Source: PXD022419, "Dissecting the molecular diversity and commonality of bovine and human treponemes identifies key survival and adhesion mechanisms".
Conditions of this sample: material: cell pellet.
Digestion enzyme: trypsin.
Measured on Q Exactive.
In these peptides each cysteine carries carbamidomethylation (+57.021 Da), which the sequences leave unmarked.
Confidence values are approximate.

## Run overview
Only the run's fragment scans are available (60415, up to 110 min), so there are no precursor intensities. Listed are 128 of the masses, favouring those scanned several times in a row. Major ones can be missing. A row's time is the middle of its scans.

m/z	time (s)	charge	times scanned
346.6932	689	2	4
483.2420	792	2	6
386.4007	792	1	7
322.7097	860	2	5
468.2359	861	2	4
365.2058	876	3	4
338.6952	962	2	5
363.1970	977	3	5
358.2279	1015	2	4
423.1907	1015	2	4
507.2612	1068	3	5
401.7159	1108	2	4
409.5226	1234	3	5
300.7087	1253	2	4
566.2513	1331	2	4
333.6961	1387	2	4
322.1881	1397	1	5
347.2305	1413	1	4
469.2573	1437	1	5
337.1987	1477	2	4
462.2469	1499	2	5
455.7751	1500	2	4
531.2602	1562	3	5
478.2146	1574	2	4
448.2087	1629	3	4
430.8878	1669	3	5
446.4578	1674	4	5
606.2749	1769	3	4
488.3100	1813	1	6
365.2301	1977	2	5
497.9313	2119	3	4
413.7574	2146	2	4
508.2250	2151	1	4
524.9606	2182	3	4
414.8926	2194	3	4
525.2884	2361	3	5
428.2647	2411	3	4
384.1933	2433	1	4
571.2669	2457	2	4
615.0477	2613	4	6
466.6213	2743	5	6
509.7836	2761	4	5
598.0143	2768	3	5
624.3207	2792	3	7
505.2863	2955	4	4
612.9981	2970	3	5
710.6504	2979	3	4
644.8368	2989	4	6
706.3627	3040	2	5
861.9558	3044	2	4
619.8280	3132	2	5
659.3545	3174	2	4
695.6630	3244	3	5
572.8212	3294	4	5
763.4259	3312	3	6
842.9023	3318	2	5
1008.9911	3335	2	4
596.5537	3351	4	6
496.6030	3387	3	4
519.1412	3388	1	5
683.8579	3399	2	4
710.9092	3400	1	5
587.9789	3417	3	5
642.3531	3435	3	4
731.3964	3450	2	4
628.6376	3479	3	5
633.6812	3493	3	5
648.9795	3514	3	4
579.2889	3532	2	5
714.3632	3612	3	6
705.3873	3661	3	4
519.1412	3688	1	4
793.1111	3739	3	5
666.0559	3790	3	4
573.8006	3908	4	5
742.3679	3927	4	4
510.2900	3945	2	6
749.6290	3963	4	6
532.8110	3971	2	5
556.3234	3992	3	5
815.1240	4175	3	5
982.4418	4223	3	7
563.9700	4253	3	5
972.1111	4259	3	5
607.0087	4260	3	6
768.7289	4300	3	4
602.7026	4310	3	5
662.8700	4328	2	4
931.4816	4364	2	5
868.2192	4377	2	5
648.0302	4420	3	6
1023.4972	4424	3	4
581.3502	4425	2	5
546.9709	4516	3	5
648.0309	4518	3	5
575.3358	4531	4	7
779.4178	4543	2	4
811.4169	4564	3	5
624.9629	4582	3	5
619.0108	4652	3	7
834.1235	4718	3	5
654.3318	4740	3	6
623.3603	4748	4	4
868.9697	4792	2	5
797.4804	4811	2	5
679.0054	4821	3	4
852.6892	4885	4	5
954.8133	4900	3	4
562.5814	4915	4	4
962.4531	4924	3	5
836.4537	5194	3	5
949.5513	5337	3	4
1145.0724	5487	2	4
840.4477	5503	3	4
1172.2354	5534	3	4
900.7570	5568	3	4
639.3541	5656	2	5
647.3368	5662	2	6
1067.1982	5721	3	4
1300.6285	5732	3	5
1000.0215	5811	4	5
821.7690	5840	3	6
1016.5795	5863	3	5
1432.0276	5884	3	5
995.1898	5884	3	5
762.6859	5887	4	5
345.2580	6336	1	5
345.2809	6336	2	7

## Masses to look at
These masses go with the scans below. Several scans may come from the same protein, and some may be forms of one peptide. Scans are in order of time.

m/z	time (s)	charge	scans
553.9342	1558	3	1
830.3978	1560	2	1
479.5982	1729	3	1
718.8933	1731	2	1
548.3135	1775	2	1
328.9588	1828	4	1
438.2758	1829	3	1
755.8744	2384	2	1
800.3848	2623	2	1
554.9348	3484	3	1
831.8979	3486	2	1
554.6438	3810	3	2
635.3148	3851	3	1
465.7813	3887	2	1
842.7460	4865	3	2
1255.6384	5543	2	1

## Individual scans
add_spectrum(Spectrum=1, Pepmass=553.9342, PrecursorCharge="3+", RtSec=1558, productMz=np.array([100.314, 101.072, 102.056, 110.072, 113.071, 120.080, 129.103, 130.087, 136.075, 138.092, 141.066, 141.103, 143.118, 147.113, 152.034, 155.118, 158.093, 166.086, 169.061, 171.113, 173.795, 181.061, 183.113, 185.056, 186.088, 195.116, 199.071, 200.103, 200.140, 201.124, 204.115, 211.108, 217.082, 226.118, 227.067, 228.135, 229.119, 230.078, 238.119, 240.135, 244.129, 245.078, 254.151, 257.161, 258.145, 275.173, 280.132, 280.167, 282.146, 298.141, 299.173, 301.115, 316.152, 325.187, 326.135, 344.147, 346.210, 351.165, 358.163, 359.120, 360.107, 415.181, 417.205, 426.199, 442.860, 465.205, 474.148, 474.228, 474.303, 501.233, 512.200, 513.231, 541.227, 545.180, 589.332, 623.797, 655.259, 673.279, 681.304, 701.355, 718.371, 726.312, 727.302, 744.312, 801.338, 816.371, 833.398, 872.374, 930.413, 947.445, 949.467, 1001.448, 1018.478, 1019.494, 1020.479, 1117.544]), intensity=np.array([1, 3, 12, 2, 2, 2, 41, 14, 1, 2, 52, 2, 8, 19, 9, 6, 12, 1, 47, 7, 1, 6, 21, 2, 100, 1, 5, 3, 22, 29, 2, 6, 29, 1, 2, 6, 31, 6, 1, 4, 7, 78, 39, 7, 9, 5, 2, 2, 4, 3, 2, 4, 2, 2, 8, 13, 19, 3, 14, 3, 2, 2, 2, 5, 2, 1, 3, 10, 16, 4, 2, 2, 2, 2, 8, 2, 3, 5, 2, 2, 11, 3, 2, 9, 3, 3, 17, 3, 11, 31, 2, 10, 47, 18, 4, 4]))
What each peak is: 147.113 [y1 +K] | 275.173 [y2 +Q] | 138.092 [y2++] | 346.210 [y3 +A] | 474.303 [y4 +K] | 589.332 [y5 +D] | 718.371 [y6 +E] | 833.398 [y7 +D] | 417.205 [y7++] | 947.445 [y8 +N] | 474.228 [y8++] | 1018.478 [y9 +A] | 1117.544 [y10 +V] | 623.797 [y11++ +E] | 681.304 [y12++ +D] | 186.088 [b2 +AN] | 299.173 [b3 +I] | 129.103 [y1-H2O] | 130.087 [y1-NH3] | 257.161 [y2-H2O] | 258.145 [y2-NH3] | 701.355 [y6-NH3] | 816.371 [y7-NH3] | 930.413 [y8-NH3] | 1001.448 [y9-NH3] | 501.233 [y9-NH3++] | 169.061 [b2-NH3] | 282.146 [b3-NH3] | 158.093 [a2] | 143.118 [internal VA-CO] | 171.113 [internal VA] | 200.103 [internal AQ] | 200.140 [internal KA] | 201.124 [internal ID-CO] | 217.082 [internal DE-CO] | 227.067 [internal DE-H2O] | 228.135 [internal NI] | 229.119 [internal ID] | 230.078 [internal ND] | 244.129 [internal DK] | 245.078 [internal DE] | 301.115 [internal AND] | 326.135 [internal DEV-H2O] | 344.147 [internal DEV] | 358.163 [internal IDE] | 359.120 [internal NDE] | 360.107 [internal DED] | 415.181 [internal DEVA] | 474.148 [internal NDED] | 101.072 [immonium Q] | 102.056 [immonium E]
Proposed peptide: ANIDEVANDEDKAQK 0.99
Protein: HAMP domain-containing protein (FUT82_10270, A0AAE6IUF3, Treponema phagedenis)

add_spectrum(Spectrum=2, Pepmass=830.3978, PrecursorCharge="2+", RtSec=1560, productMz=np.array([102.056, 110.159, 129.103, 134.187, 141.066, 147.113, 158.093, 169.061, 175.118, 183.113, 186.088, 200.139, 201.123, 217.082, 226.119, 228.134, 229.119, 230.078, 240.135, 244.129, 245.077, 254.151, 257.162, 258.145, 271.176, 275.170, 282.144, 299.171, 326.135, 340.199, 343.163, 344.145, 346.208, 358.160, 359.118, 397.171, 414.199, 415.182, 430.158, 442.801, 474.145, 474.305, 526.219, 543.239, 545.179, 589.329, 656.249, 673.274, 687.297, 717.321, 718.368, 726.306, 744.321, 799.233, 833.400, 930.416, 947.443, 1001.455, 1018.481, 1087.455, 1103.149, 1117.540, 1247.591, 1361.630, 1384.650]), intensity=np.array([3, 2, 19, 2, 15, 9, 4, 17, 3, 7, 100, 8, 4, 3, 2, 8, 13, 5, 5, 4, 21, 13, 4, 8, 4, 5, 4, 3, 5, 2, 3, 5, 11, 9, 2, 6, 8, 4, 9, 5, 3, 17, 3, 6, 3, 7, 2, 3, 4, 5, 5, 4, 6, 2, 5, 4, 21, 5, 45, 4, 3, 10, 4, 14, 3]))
Same neutral mass as scan 1, in a different charge state and at about the same time. Recurring here: scan 1's y3, y4, y5, y6, y7, y8, y9 and y10.
What each peak is: 147.113 [y1 +K] | 275.170 [y2 +Q] | 346.208 [y3 +A] | 474.305 [y4 +K] | 589.329 [y5 +D] | 718.368 [y6 +E] | 833.400 [y7 +D] | 947.443 [y8 +N] | 1018.481 [y9 +A] | 1117.540 [y10 +V] | 1361.630 [y12 +DE] | 186.088 [b2 +AN] | 299.171 [b3 +I] | 414.199 [b4 +D] | 543.239 [b5 +E] | 129.103 [y1-H2O] | 257.162 [y2-H2O] | 258.145 [y2-NH3] | 930.416 [y8-NH3] | 1001.455 [y9-NH3] | 169.061 [b2-NH3] | 282.144 [b3-NH3] | 397.171 [b4-NH3] | 526.219 [b5-NH3] | 158.093 [a2] | 271.176 [a3] | 200.139 [internal KA] | 201.123 [internal ID-CO] | 217.082 [internal DE-CO] | 228.134 [internal NI] | 229.119 [internal ID] | 230.078 [internal ND] | 244.129 [internal DK] | 245.077 [internal DE] | 326.135 [internal DEV-H2O] | 343.163 [internal NID] | 344.145 [internal DEV] | 358.160 [internal IDE] | 359.118 [internal NDE] | 415.182 [internal DEVA] | 430.158 [internal ANDE] | 474.145 [internal NDED] | 102.056 [immonium E]
Proposed peptide: ANIDEVANDEDKAQK 0.99
Protein: HAMP domain-containing protein (FUT82_10270, A0AAE6IUF3, Treponema phagedenis)

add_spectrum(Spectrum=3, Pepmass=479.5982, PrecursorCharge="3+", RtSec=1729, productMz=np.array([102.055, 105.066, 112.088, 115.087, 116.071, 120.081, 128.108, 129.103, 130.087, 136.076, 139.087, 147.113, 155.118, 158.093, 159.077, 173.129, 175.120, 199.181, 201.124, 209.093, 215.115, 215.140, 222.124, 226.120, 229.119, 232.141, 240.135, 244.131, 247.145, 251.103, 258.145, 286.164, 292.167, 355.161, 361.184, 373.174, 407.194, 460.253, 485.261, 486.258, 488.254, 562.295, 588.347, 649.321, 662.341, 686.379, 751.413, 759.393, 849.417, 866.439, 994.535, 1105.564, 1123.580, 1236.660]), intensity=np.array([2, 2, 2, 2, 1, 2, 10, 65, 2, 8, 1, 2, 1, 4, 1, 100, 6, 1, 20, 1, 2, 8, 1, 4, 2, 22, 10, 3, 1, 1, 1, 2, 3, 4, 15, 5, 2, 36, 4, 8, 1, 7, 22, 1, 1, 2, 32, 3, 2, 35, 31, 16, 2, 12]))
What each peak is: 175.120 [y1 +R] | 232.141 [y2 +G] | 361.184 [y3 +E] | 460.253 [y4 +V] | 588.347 [y5 +K] | 751.413 [y6 +Y] | 866.439 [y7 +D] | 994.535 [y8 +K] | 1123.580 [y9 +E] | 562.295 [y9++] | 1236.660 [y10 +L] | 201.124 [b2 +SI] | 686.379 [b6] | 158.093 [y1-NH3] | 215.115 [y2-NH3] | 286.164 [y5-NH3++] | 849.417 [y7-NH3] | 1105.564 [y9-H2O] | 173.129 [a2] | 229.119 [internal VE] | 240.135 [internal EK-H2O] | 244.131 [internal KD] | 258.145 [internal EK] | 292.167 [internal YK] | 355.161 [internal EKD-H2O] | 373.174 [internal EKD] | 407.194 [internal KDY] | 486.258 [internal LEKD] | 102.055 [immonium E] | 112.088 [immonium R-NH3] | 136.076 [immonium Y]
Proposed peptide: SILEKDYKVEGR 0.99
Protein: Small ribosomal subunit protein uS13 (rpsM, A0A0B7H2R0, Treponema phagedenis)

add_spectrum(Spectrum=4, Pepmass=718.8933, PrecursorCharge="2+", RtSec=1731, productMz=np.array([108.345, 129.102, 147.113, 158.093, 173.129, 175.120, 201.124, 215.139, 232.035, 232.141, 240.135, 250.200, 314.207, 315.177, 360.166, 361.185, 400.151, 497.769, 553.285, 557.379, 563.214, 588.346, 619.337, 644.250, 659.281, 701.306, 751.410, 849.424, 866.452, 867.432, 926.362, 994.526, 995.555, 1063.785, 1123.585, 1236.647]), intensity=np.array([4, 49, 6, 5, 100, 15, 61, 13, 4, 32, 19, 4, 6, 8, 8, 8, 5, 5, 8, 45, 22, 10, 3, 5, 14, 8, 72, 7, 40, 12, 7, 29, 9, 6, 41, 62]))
The same neutral mass as scan 3, at another charge and at about the same time. Shared peaks include scan 3's y2, y3, y5, y6, y7, y8, y9 and y10.
What each peak is: 175.120 [y1 +R] | 232.141 [y2 +G] | 361.185 [y3 +E] | 588.346 [y5 +KV] | 751.410 [y6 +Y] | 866.452 [y7 +D] | 994.526 [y8 +K] | 497.769 [y8++] | 1123.585 [y9 +E] | 1236.647 [y10 +L] | 201.124 [b2 +SI] | 314.207 [b3 +L] | 849.424 [b7] | 158.093 [y1-NH3] | 553.285 [y9-H2O++] | 173.129 [a2]
Proposed peptide: SILEKDYKVEGR 0.99
Protein: Small ribosomal subunit protein uS13 (rpsM, A0A0B7H2R0, Treponema phagedenis)

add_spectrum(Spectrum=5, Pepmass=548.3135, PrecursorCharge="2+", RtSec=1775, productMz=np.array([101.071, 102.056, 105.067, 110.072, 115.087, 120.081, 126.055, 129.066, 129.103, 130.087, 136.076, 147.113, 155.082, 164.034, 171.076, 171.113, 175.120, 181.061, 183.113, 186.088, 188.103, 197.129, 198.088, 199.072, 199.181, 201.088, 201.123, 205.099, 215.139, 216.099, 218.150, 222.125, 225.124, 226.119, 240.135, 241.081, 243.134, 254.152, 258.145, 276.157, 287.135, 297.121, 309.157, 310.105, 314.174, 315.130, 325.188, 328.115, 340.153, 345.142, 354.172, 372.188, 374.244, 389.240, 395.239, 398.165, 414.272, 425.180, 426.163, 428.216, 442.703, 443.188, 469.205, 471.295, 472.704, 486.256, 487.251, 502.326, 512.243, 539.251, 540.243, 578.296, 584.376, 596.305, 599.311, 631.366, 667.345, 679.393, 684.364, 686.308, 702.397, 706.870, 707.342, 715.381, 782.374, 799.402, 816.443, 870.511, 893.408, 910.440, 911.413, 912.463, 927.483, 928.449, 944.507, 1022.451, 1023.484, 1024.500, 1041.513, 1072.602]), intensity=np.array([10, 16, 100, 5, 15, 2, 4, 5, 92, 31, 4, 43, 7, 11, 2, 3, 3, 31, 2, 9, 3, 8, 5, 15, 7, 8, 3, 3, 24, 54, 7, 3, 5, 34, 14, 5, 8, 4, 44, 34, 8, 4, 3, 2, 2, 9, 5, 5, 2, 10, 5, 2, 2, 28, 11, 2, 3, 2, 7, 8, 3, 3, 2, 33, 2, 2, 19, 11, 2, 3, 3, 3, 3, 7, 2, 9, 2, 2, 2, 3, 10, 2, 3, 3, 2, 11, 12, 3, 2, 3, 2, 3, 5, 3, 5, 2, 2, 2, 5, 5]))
What each peak is: 147.113 [y1 +K] | 374.244 [y3 +NI] | 471.295 [y4 +P] | 584.376 [y5 +L] | 129.066 [b2 +AG] | 287.135 [b4 +TG] | 512.243 [b7 +GAP] | 129.103 [y1-H2O] | 130.087 [y1-NH3] | 101.071 [a2]
Proposed peptide: AGTGGAPLPNIK 0.55
Protein: 6-hydroxymethylpterin diphosphokinase MptE-like domain-containing protein (HMPREF9195_01591, A0AA87TEL6, Treponema medium), if the peptide is right
Probable second peptide in the scan: SQELDKQNAEIIEK/3 at m/z 548.95, with 216.099 [b2] | 276.157 [y2] | 345.142 [b3] | 389.240 [y3] | 502.326 [y4] | 631.366 [y5] | 816.443 [y7] | 944.507 [y8] | 1072.602 [y9]

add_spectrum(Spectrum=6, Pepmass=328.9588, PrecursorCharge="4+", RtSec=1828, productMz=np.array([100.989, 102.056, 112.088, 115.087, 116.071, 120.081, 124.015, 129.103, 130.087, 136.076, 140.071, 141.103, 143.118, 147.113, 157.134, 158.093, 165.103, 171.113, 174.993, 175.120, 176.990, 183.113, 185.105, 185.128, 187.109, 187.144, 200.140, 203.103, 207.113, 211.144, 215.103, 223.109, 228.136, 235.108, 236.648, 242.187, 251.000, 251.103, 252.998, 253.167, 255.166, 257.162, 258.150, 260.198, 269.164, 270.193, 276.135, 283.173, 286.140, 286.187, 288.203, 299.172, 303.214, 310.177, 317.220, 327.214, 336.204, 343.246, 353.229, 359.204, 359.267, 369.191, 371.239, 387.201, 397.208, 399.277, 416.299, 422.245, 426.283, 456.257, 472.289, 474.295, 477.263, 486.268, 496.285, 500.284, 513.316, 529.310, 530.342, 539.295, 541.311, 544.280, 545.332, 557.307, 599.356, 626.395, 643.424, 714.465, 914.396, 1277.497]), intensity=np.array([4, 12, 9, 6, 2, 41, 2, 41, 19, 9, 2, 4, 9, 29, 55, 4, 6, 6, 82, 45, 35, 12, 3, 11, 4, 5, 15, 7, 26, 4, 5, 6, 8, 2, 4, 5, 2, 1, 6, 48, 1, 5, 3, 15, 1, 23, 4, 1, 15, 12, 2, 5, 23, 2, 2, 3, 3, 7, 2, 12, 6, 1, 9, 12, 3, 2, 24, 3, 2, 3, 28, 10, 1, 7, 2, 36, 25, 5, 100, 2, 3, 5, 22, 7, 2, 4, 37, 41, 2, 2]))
What each peak is: 175.120 [y1 +R] | 303.214 [y2 +K] | 416.299 [y3 +I] | 530.342 [y4 +N] | 643.424 [y5 +L] | 714.465 [y6 +A] | 270.193 [b2 +LR] | 371.239 [b3 +T] | 500.284 [b4 +E] | 599.356 [b5 +V] | 158.093 [y1-NH3] | 286.187 [y2-NH3] | 399.277 [y3-NH3] | 200.140 [y3-NH3++] | 513.316 [y4-NH3] | 257.162 [y4-NH3++] | 626.395 [y5-NH3] | 253.167 [b2-NH3] | 353.229 [b3-H2O] | 343.246 [a3] | 472.289 [a4] | 143.118 [internal VA-CO] | 157.134 [internal AL-CO] | 171.113 [internal VA] | 185.128 [internal AL] | 228.136 [internal LN] | 242.187 [internal IK] | 299.172 [internal ALN] | 369.191 [internal RTE-H2O] | 387.201 [internal RTE] | 486.268 [internal RTEV] | 102.056 [immonium E] | 112.088 [immonium R-NH3]
Proposed peptide: LRTEVALNIKR 0.99
Protein: Small ribosomal subunit protein uS13 (rpsM, A0A0B7H2R0, Treponema phagedenis)

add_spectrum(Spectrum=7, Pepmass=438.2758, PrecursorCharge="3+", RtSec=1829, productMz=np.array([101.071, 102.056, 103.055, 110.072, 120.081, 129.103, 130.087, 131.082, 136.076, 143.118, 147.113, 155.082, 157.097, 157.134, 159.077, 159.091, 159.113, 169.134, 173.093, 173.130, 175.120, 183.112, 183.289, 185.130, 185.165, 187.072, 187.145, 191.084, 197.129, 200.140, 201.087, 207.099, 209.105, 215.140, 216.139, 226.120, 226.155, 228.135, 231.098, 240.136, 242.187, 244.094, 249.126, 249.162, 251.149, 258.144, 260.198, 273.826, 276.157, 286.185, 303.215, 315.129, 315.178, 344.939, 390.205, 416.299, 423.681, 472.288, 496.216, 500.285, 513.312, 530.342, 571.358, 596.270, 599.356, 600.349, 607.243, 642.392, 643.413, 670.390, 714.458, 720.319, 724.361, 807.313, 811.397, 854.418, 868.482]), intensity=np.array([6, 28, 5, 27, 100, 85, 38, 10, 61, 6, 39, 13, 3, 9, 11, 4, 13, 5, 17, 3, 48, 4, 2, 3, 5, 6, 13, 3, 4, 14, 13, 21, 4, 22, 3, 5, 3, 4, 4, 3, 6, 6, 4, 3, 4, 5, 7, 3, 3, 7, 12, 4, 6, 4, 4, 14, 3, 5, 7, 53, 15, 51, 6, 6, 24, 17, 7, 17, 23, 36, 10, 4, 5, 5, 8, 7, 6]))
The same neutral mass as scan 6, at another charge and at about the same time. The peaks in common include that scan's b4, b5, y1, y2, y3, y4 and y6.
What each peak is: 175.120 [y1 +R] | 303.215 [y2 +K] | 416.299 [y3 +I] | 530.342 [y4 +N] | 714.458 [y6 +AL] | 500.285 [b4] | 599.356 [b5 +V] | 670.390 [b6 +A] | 286.185 [y2-NH3] | 200.140 [y3-NH3++] | 513.312 [y4-NH3] | 472.288 [a4] | 571.358 [a5] | 642.392 [a6] | 102.056 [immonium E]
Proposed peptide: LRTEVALNIKR 0.98
Protein: Small ribosomal subunit protein uS13 (rpsM, A0A0B7H2R0, Treponema phagedenis)

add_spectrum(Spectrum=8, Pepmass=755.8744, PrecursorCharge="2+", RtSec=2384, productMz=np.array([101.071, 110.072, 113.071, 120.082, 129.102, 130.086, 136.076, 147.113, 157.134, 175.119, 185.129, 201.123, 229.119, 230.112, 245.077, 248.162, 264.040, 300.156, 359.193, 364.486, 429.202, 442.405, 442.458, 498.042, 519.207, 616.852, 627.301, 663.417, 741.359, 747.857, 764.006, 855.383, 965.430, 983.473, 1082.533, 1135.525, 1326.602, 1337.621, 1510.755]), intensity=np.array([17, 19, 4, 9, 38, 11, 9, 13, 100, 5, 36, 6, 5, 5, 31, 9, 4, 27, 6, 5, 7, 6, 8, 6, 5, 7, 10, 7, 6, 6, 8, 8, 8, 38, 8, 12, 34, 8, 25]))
What each peak is: 147.113 [y1 +K] | 248.162 [y2 +T] | 983.473 [y8] | 1082.533 [y9 +V] | 1326.602 [y11 +DE] | 185.129 [b2 +AI] | 300.156 [b3 +D] | 429.202 [b4 +E] | 1135.525 [b10] | 129.102 [y1-H2O] | 130.086 [y1-NH3] | 359.193 [y3-NH3] | 157.134 [a2] | 201.123 [internal ID-CO] | 229.119 [internal ID] | 230.112 [internal TQ] | 245.077 [internal DE] | 101.071 [immonium Q]
Proposed peptide: AIDEVNEITQQTK + a sodium ion in place of a proton (+21.982 Da) (site open) 0.90
Protein: HAMP domain-containing protein (FUT82_10270, A0AAE6IUF3, Treponema phagedenis)

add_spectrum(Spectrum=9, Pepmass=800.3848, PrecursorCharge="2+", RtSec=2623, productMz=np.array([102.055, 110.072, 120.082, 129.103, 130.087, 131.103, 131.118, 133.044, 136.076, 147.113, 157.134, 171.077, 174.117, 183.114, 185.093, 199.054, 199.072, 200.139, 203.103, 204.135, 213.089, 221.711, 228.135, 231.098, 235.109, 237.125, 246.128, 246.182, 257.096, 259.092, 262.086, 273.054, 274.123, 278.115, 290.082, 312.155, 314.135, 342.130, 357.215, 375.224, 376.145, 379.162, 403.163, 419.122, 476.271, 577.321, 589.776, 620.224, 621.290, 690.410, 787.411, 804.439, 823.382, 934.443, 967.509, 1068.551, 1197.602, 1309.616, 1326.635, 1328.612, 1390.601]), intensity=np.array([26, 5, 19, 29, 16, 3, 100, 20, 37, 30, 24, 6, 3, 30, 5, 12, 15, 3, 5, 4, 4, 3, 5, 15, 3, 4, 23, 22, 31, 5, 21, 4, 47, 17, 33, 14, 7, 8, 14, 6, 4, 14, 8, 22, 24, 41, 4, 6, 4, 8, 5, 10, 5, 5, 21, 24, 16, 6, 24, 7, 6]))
What each peak is: 147.113 [y1 +K] | 246.182 [y2 +V] | 375.224 [y3 +E] | 476.271 [y4 +T] | 577.321 [y5 +T] | 690.410 [y6 +L] | 804.439 [y7 +N] | 967.509 [y8 +Y] | 1068.551 [y9 +T] | 1197.602 [y10 +E] | 1326.635 [y11 +E] | 274.123 [b2 +LC] | 403.163 [b3 +E] | 129.103 [y1-H2O] | 130.087 [y1-NH3] | 357.215 [y3-H2O] | 787.411 [y7-NH3] | 1309.616 [y11-NH3] | 246.128 [a2] | 185.093 [internal TT-H2O] | 200.139 [internal NL-CO] | 203.103 [internal TT] | 228.135 [internal NL] | 231.098 [internal ET] | 259.092 [internal EE] | 262.086 [internal CE-CO] | 278.115 [internal YN] | 290.082 [internal CE] | 379.162 [internal TYN] | 419.122 [internal CEE] | 102.055 [immonium E] | 133.044 [immonium C(cam)] | 136.076 [immonium Y]
Proposed peptide: LCEETYNLTTEVK 0.99
Protein: HAMP domain-containing protein (FUT82_10270, A0AAE6IUF3, Treponema phagedenis)

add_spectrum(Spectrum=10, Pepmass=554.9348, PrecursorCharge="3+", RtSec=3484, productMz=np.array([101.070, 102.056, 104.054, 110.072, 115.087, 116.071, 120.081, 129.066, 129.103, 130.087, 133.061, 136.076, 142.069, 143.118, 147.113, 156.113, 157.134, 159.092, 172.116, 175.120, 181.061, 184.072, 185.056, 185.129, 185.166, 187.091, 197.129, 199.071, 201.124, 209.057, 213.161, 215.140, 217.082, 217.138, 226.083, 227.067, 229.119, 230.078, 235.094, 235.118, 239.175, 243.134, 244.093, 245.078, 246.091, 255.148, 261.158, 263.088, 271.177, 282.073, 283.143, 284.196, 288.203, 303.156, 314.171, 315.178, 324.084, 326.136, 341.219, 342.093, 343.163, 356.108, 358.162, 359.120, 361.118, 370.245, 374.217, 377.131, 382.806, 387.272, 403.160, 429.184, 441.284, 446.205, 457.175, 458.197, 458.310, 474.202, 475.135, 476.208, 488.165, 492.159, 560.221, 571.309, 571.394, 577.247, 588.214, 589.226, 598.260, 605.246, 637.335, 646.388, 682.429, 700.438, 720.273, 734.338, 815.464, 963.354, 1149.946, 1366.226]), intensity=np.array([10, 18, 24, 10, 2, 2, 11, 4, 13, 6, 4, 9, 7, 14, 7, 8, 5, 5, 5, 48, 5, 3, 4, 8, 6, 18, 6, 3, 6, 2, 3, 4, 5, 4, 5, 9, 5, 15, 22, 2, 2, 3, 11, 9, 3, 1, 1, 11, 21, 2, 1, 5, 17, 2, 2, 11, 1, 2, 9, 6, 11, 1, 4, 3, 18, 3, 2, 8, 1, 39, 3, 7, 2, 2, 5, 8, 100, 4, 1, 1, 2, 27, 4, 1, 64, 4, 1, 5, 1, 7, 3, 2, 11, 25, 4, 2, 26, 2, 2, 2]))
What each peak is: 175.120 [y1 +R] | 288.203 [y2 +I] | 387.272 [y3 +V] | 458.310 [y4 +A] | 571.394 [y5 +L] | 700.438 [y6 +E] | 815.464 [y7 +D] | 263.088 [b2 +MM] | 377.131 [b3 +N] | 492.159 [b4 +D] | 605.246 [b5 +L] | 720.273 [b6 +D] | 963.354 [b8 +QD] | 271.177 [y2-NH3] | 370.245 [y3-NH3] | 441.284 [y4-NH3] | 682.429 [y6-H2O] | 245.078 [b2-H2O] | 359.120 [b3-H2O] | 475.135 [b4-NH3] | 588.214 [b5-NH3] | 235.094 [a2] | 577.247 [a5] | 157.134 [internal LA-CO] | 185.129 [internal LA] | 185.166 [internal VI-CO] | 201.124 [internal DL-CO] | 213.161 [internal VI] | 215.140 [internal EL-CO] | 229.119 [internal DL] | 230.078 [internal ND] | 243.134 [internal EL] | 244.093 [internal DQ] | 246.091 [internal MN] | 284.196 [internal LAV] | 314.171 [internal ELA] | 343.163 [internal NDL] | 358.162 [internal DEL] | 361.118 [internal MND] | 474.202 [internal MNDL] | 488.165 [internal DQDE] | 101.070 [immonium Q] | 102.056 [immonium E] | 104.054 [immonium M]
Proposed peptide: MMNDLDQDELAVIR 0.99
Protein: Small ribosomal subunit protein uS13 (rpsM, A0A0B7H2R0, Treponema phagedenis)

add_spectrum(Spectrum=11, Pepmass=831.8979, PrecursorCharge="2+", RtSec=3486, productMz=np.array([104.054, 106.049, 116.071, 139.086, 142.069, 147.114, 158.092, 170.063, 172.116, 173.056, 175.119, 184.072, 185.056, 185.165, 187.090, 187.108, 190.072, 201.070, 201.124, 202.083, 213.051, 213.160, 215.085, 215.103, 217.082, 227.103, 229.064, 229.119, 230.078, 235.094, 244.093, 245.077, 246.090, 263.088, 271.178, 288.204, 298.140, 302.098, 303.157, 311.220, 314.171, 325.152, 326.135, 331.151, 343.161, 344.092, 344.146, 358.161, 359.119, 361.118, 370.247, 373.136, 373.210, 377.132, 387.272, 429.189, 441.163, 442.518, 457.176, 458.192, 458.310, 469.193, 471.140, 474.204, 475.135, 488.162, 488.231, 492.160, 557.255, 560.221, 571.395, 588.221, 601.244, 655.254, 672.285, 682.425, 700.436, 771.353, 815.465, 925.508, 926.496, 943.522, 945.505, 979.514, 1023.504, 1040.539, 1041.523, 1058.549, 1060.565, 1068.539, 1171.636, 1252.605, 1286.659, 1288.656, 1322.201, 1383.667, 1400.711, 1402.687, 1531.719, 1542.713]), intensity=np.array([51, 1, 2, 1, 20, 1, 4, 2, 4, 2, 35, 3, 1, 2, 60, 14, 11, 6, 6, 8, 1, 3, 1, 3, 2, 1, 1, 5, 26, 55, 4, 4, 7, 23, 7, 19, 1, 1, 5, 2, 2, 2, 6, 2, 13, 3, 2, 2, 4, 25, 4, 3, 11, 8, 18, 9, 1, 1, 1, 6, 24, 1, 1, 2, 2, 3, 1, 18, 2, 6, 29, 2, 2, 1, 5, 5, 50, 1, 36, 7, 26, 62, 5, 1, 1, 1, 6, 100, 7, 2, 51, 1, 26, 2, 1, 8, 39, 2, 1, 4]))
Same neutral mass as scan 10, in a different charge state and at about the same time. Shared peaks include that scan's b4, y1, y2, y3, y4, y5, y6 and y7.
What each peak is: 175.119 [y1 +R] | 288.204 [y2 +I] | 387.272 [y3 +V] | 458.310 [y4 +A] | 571.395 [y5 +L] | 700.436 [y6 +E] | 815.465 [y7 +D] | 943.522 [y8 +Q] | 1058.549 [y9 +D] | 1171.636 [y10 +L] | 1286.659 [y11 +D] | 1400.711 [y12 +N] | 263.088 [b2 +MM] | 377.132 [b3 +N] | 492.160 [b4 +D] | 158.092 [y1-NH3] | 271.178 [y2-NH3] | 370.247 [y3-NH3] | 682.425 [y6-H2O] | 925.508 [y8-H2O] | 926.496 [y8-NH3] | 1040.539 [y9-H2O] | 1041.523 [y9-NH3] | 1383.667 [y12-NH3] | 245.077 [b2-H2O] | 359.119 [b3-H2O] | 475.135 [b4-NH3] | 588.221 [b5-NH3] | 235.094 [a2] | 185.165 [internal VI-CO] | 201.124 [internal DL-CO] | 202.083 [internal ND-CO] | 213.160 [internal VI] | 229.119 [internal DL] | 230.078 [internal ND] | 244.093 [internal DQ] | 246.090 [internal MN] | 314.171 [internal ELA] | 343.161 [internal NDL] | 344.146 [internal DLD] | 358.161 [internal DEL] | 361.118 [internal MND] | 373.136 [internal QDE] | 458.192 [internal NDLD] | 474.204 [internal MNDL] | 488.162 [internal DQDE] | 104.054 [immonium M]
Proposed peptide: MMNDLDQDELAVIR 0.99
Protein: Small ribosomal subunit protein uS13 (rpsM, A0A0B7H2R0, Treponema phagedenis)

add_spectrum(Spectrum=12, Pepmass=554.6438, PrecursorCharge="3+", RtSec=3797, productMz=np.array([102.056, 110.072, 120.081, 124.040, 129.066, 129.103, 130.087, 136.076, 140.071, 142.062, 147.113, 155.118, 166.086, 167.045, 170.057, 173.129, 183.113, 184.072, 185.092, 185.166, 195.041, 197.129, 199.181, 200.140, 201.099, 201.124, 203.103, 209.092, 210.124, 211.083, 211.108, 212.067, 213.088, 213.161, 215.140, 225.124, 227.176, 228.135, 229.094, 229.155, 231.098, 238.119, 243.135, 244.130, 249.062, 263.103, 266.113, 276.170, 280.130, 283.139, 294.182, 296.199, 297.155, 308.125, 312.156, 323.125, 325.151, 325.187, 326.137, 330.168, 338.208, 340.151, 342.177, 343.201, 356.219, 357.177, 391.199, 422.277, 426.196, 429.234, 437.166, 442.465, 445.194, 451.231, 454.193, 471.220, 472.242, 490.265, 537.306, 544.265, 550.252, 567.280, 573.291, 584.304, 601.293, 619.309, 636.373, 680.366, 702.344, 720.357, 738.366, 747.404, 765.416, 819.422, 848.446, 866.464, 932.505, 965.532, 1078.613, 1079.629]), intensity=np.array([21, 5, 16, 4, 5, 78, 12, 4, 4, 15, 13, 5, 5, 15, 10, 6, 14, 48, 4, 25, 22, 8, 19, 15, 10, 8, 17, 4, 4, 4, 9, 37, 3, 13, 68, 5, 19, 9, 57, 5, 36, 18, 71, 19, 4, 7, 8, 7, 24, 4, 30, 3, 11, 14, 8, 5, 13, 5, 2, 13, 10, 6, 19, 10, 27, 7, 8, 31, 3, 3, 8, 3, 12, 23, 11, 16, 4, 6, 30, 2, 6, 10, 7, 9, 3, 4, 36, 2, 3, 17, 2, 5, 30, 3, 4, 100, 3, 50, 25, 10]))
What each peak is: 147.113 [y1 +K] | 294.182 [y2 +F] | 422.277 [y3 +K] | 537.306 [y4 +D] | 636.373 [y5 +V] | 765.416 [y6 +E] | 866.464 [y7 +T] | 965.532 [y8 +V] | 1078.613 [y9 +L] | 229.094 [b2 +NN] | 342.177 [b3 +I] | 471.220 [b4 +E] | 584.304 [b5 +I] | 129.103 [y1-H2O] | 130.087 [y1-NH3] | 276.170 [y2-H2O] | 747.404 [y6-H2O] | 848.446 [y7-H2O] | 211.083 [b2-H2O] | 212.067 [b2-NH3] | 325.151 [b3-NH3] | 454.193 [b4-NH3] | 567.280 [b5-NH3] | 680.366 [b6-NH3] | 201.099 [a2] | 312.156 [internal VTE-H2O] | 330.168 [internal VTE] | 338.208 [internal IEI-H2O] | 343.201 [internal VDK] | 356.219 [internal IEI] | 357.177 [internal NIE] | 391.199 [internal DKF] | 429.234 [internal VTEV] | 445.194 [internal TEVD] | 472.242 [internal EVDK] | 490.265 [internal VDKF] | 102.056 [immonium E] | 120.081 [immonium F]
Proposed peptide: NNIEILVTEVDKFK 0.99
Protein: HAMP domain-containing protein (FUT82_10270, A0AAE6IUF3, Treponema phagedenis)

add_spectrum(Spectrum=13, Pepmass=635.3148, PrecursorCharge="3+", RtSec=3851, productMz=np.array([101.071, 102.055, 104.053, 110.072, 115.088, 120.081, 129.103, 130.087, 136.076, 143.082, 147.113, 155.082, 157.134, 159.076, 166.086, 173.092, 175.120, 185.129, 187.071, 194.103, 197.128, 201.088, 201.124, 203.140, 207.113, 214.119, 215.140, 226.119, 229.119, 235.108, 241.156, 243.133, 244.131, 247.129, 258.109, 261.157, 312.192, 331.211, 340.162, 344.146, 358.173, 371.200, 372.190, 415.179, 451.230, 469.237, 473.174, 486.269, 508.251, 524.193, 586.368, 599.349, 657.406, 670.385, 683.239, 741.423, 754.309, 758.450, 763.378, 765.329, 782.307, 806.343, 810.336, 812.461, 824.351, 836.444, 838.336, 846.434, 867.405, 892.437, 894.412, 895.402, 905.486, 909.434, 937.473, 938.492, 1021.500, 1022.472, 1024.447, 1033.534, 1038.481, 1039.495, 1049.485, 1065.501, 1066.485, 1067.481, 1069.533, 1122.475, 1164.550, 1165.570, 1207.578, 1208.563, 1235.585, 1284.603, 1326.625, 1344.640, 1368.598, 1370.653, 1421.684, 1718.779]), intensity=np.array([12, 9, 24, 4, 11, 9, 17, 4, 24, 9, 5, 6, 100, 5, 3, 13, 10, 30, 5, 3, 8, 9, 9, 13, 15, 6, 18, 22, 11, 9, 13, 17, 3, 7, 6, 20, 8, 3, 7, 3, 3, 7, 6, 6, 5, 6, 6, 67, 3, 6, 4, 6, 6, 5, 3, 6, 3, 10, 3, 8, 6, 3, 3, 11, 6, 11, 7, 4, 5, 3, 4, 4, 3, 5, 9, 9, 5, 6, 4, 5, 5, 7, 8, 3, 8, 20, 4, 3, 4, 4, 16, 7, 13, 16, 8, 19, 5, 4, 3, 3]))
What each peak is: no ion series assigned
Proposed peptide: no confident match

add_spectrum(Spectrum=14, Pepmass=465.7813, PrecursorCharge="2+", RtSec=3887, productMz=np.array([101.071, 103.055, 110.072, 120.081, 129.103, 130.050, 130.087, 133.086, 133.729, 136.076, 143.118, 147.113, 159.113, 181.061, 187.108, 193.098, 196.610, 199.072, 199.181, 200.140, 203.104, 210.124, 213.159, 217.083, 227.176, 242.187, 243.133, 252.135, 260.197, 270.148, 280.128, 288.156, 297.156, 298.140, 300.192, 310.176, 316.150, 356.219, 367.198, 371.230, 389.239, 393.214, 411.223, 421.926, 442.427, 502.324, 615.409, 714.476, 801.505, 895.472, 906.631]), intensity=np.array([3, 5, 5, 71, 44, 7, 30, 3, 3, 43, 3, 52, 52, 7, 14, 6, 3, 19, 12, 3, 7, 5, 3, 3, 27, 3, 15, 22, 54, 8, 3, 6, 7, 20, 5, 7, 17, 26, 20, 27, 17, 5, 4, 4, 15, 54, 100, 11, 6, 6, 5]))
What each peak is: 147.113 [y1 +K] | 260.197 [y2 +I] | 389.239 [y3 +E] | 502.324 [y4 +L] | 615.409 [y5 +L] | 714.476 [y6 +V] | 801.505 [y7 +S] | 130.050 [b1 +(+42.01)-S] | 217.083 [b2 +S] | 316.150 [b3 +V] | 129.103 [y1-H2O] | 130.087 [y1-NH3] | 242.187 [y2-H2O] | 371.230 [y3-H2O] | 199.072 [b2-H2O] | 298.140 [b3-H2O] | 411.223 [b4-H2O] | 288.156 [a3] | 159.113 [internal SV-CO] | 187.108 [internal SV] | 199.181 [internal LL-CO] | 213.159 [internal VL] | 227.176 [internal LL] | 243.133 [internal LE] | 300.192 [internal SVL] | 356.219 [internal LLE]
Proposed peptide: (+42.01)-SSVLLEIK 0.99
Protein: 3-hydroxybutyryl-CoA dehydratase (crt, A0A0B7GTK2, Treponema phagedenis)

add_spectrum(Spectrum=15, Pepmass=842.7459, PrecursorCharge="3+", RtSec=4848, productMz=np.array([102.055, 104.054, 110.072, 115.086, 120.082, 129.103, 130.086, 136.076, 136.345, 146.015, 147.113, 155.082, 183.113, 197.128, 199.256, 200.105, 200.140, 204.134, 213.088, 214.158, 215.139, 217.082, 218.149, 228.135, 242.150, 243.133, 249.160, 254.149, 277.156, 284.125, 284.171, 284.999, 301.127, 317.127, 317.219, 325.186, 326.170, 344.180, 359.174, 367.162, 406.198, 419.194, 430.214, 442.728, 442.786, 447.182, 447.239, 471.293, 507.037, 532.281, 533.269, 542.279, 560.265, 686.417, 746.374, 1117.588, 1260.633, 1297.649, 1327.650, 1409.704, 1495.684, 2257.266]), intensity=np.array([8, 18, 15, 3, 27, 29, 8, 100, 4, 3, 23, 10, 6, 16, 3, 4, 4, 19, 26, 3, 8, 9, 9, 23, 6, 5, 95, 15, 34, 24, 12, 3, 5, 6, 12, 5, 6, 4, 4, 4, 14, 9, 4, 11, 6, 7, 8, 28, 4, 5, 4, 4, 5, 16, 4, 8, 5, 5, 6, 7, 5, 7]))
What each peak is: 147.113 [y1 +K] | 204.134 [y2 +G] | 317.219 [y3 +I] | 686.417 [y7] | 215.139 [b2 +LT] | 344.180 [b3 +E] | 129.103 [y1-H2O] | 130.086 [y1-NH3] | 197.128 [b2-H2O] | 326.170 [b3-H2O] | 102.055 [immonium E] | 104.054 [immonium M]
Proposed peptide: LTEISALMTDSMDEMTAGAIQIGK 0.90
Protein: HAMP domain-containing protein (FUT82_10270, A0AAE6IUF3, Treponema phagedenis)

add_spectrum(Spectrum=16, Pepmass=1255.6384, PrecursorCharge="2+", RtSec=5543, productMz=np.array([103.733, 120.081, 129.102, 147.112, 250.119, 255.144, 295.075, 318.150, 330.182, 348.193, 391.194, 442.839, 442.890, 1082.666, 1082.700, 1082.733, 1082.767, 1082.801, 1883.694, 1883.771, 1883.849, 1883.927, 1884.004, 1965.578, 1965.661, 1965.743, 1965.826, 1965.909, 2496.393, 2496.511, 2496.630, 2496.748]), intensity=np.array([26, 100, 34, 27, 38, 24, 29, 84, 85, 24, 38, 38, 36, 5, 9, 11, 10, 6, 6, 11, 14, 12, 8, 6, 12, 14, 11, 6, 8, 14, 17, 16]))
What each peak is: no ion series assigned
Proposed peptide: no reliable match

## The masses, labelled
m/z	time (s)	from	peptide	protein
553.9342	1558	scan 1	ANIDEVANDEDKAQK	HAMP domain-containing protein (A0AAE6IUF3)
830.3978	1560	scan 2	ANIDEVANDEDKAQK	HAMP domain-containing protein (A0AAE6IUF3)
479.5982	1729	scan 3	SILEKDYKVEGR	rpsM
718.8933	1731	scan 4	SILEKDYKVEGR	rpsM
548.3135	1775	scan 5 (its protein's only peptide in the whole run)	AGTGGAPLPNIK (uncertain)	6-hydroxymethylpterin diphosphokinase MptE-like domain-containing protein (A0AA87TEL6), if the peptide is right (rests on one peptide)
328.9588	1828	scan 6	LRTEVALNIKR	rpsM
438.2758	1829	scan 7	LRTEVALNIKR	rpsM
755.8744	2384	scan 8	AIDEVNEITQQTK with a sodium ion in place of a proton (+21.982 Da); the site is not settled	HAMP domain-containing protein (A0AAE6IUF3)
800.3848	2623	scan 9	LCEETYNLTTEVK	HAMP domain-containing protein (A0AAE6IUF3)
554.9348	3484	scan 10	MMNDLDQDELAVIR	rpsM
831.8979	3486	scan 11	MMNDLDQDELAVIR	rpsM
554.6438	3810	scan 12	NNIEILVTEVDKFK	HAMP domain-containing protein (A0AAE6IUF3)
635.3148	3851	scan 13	unknown	-
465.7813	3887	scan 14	(+42.01)-SSVLLEIK	crt
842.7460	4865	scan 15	LTEISALMTDSMDEMTAGAIQIGK	HAMP domain-containing protein (A0AAE6IUF3)
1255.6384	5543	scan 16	unknown	-

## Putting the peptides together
- Scans 1, 2, 8, 9, 12 and 15: 5 peptides of HAMP domain-containing protein (FUT82_10270, A0AAE6IUF3, Treponema phagedenis). These scans cover residues 574-601 and 656-706 of its 708 residues.
- Scans 3, 4, 6, 7, 10 and 11: 3 peptides of Small ribosomal subunit protein uS13 (rpsM, A0A0B7H2R0, Treponema phagedenis). These scans cover residues 43-79 of its 121 residues.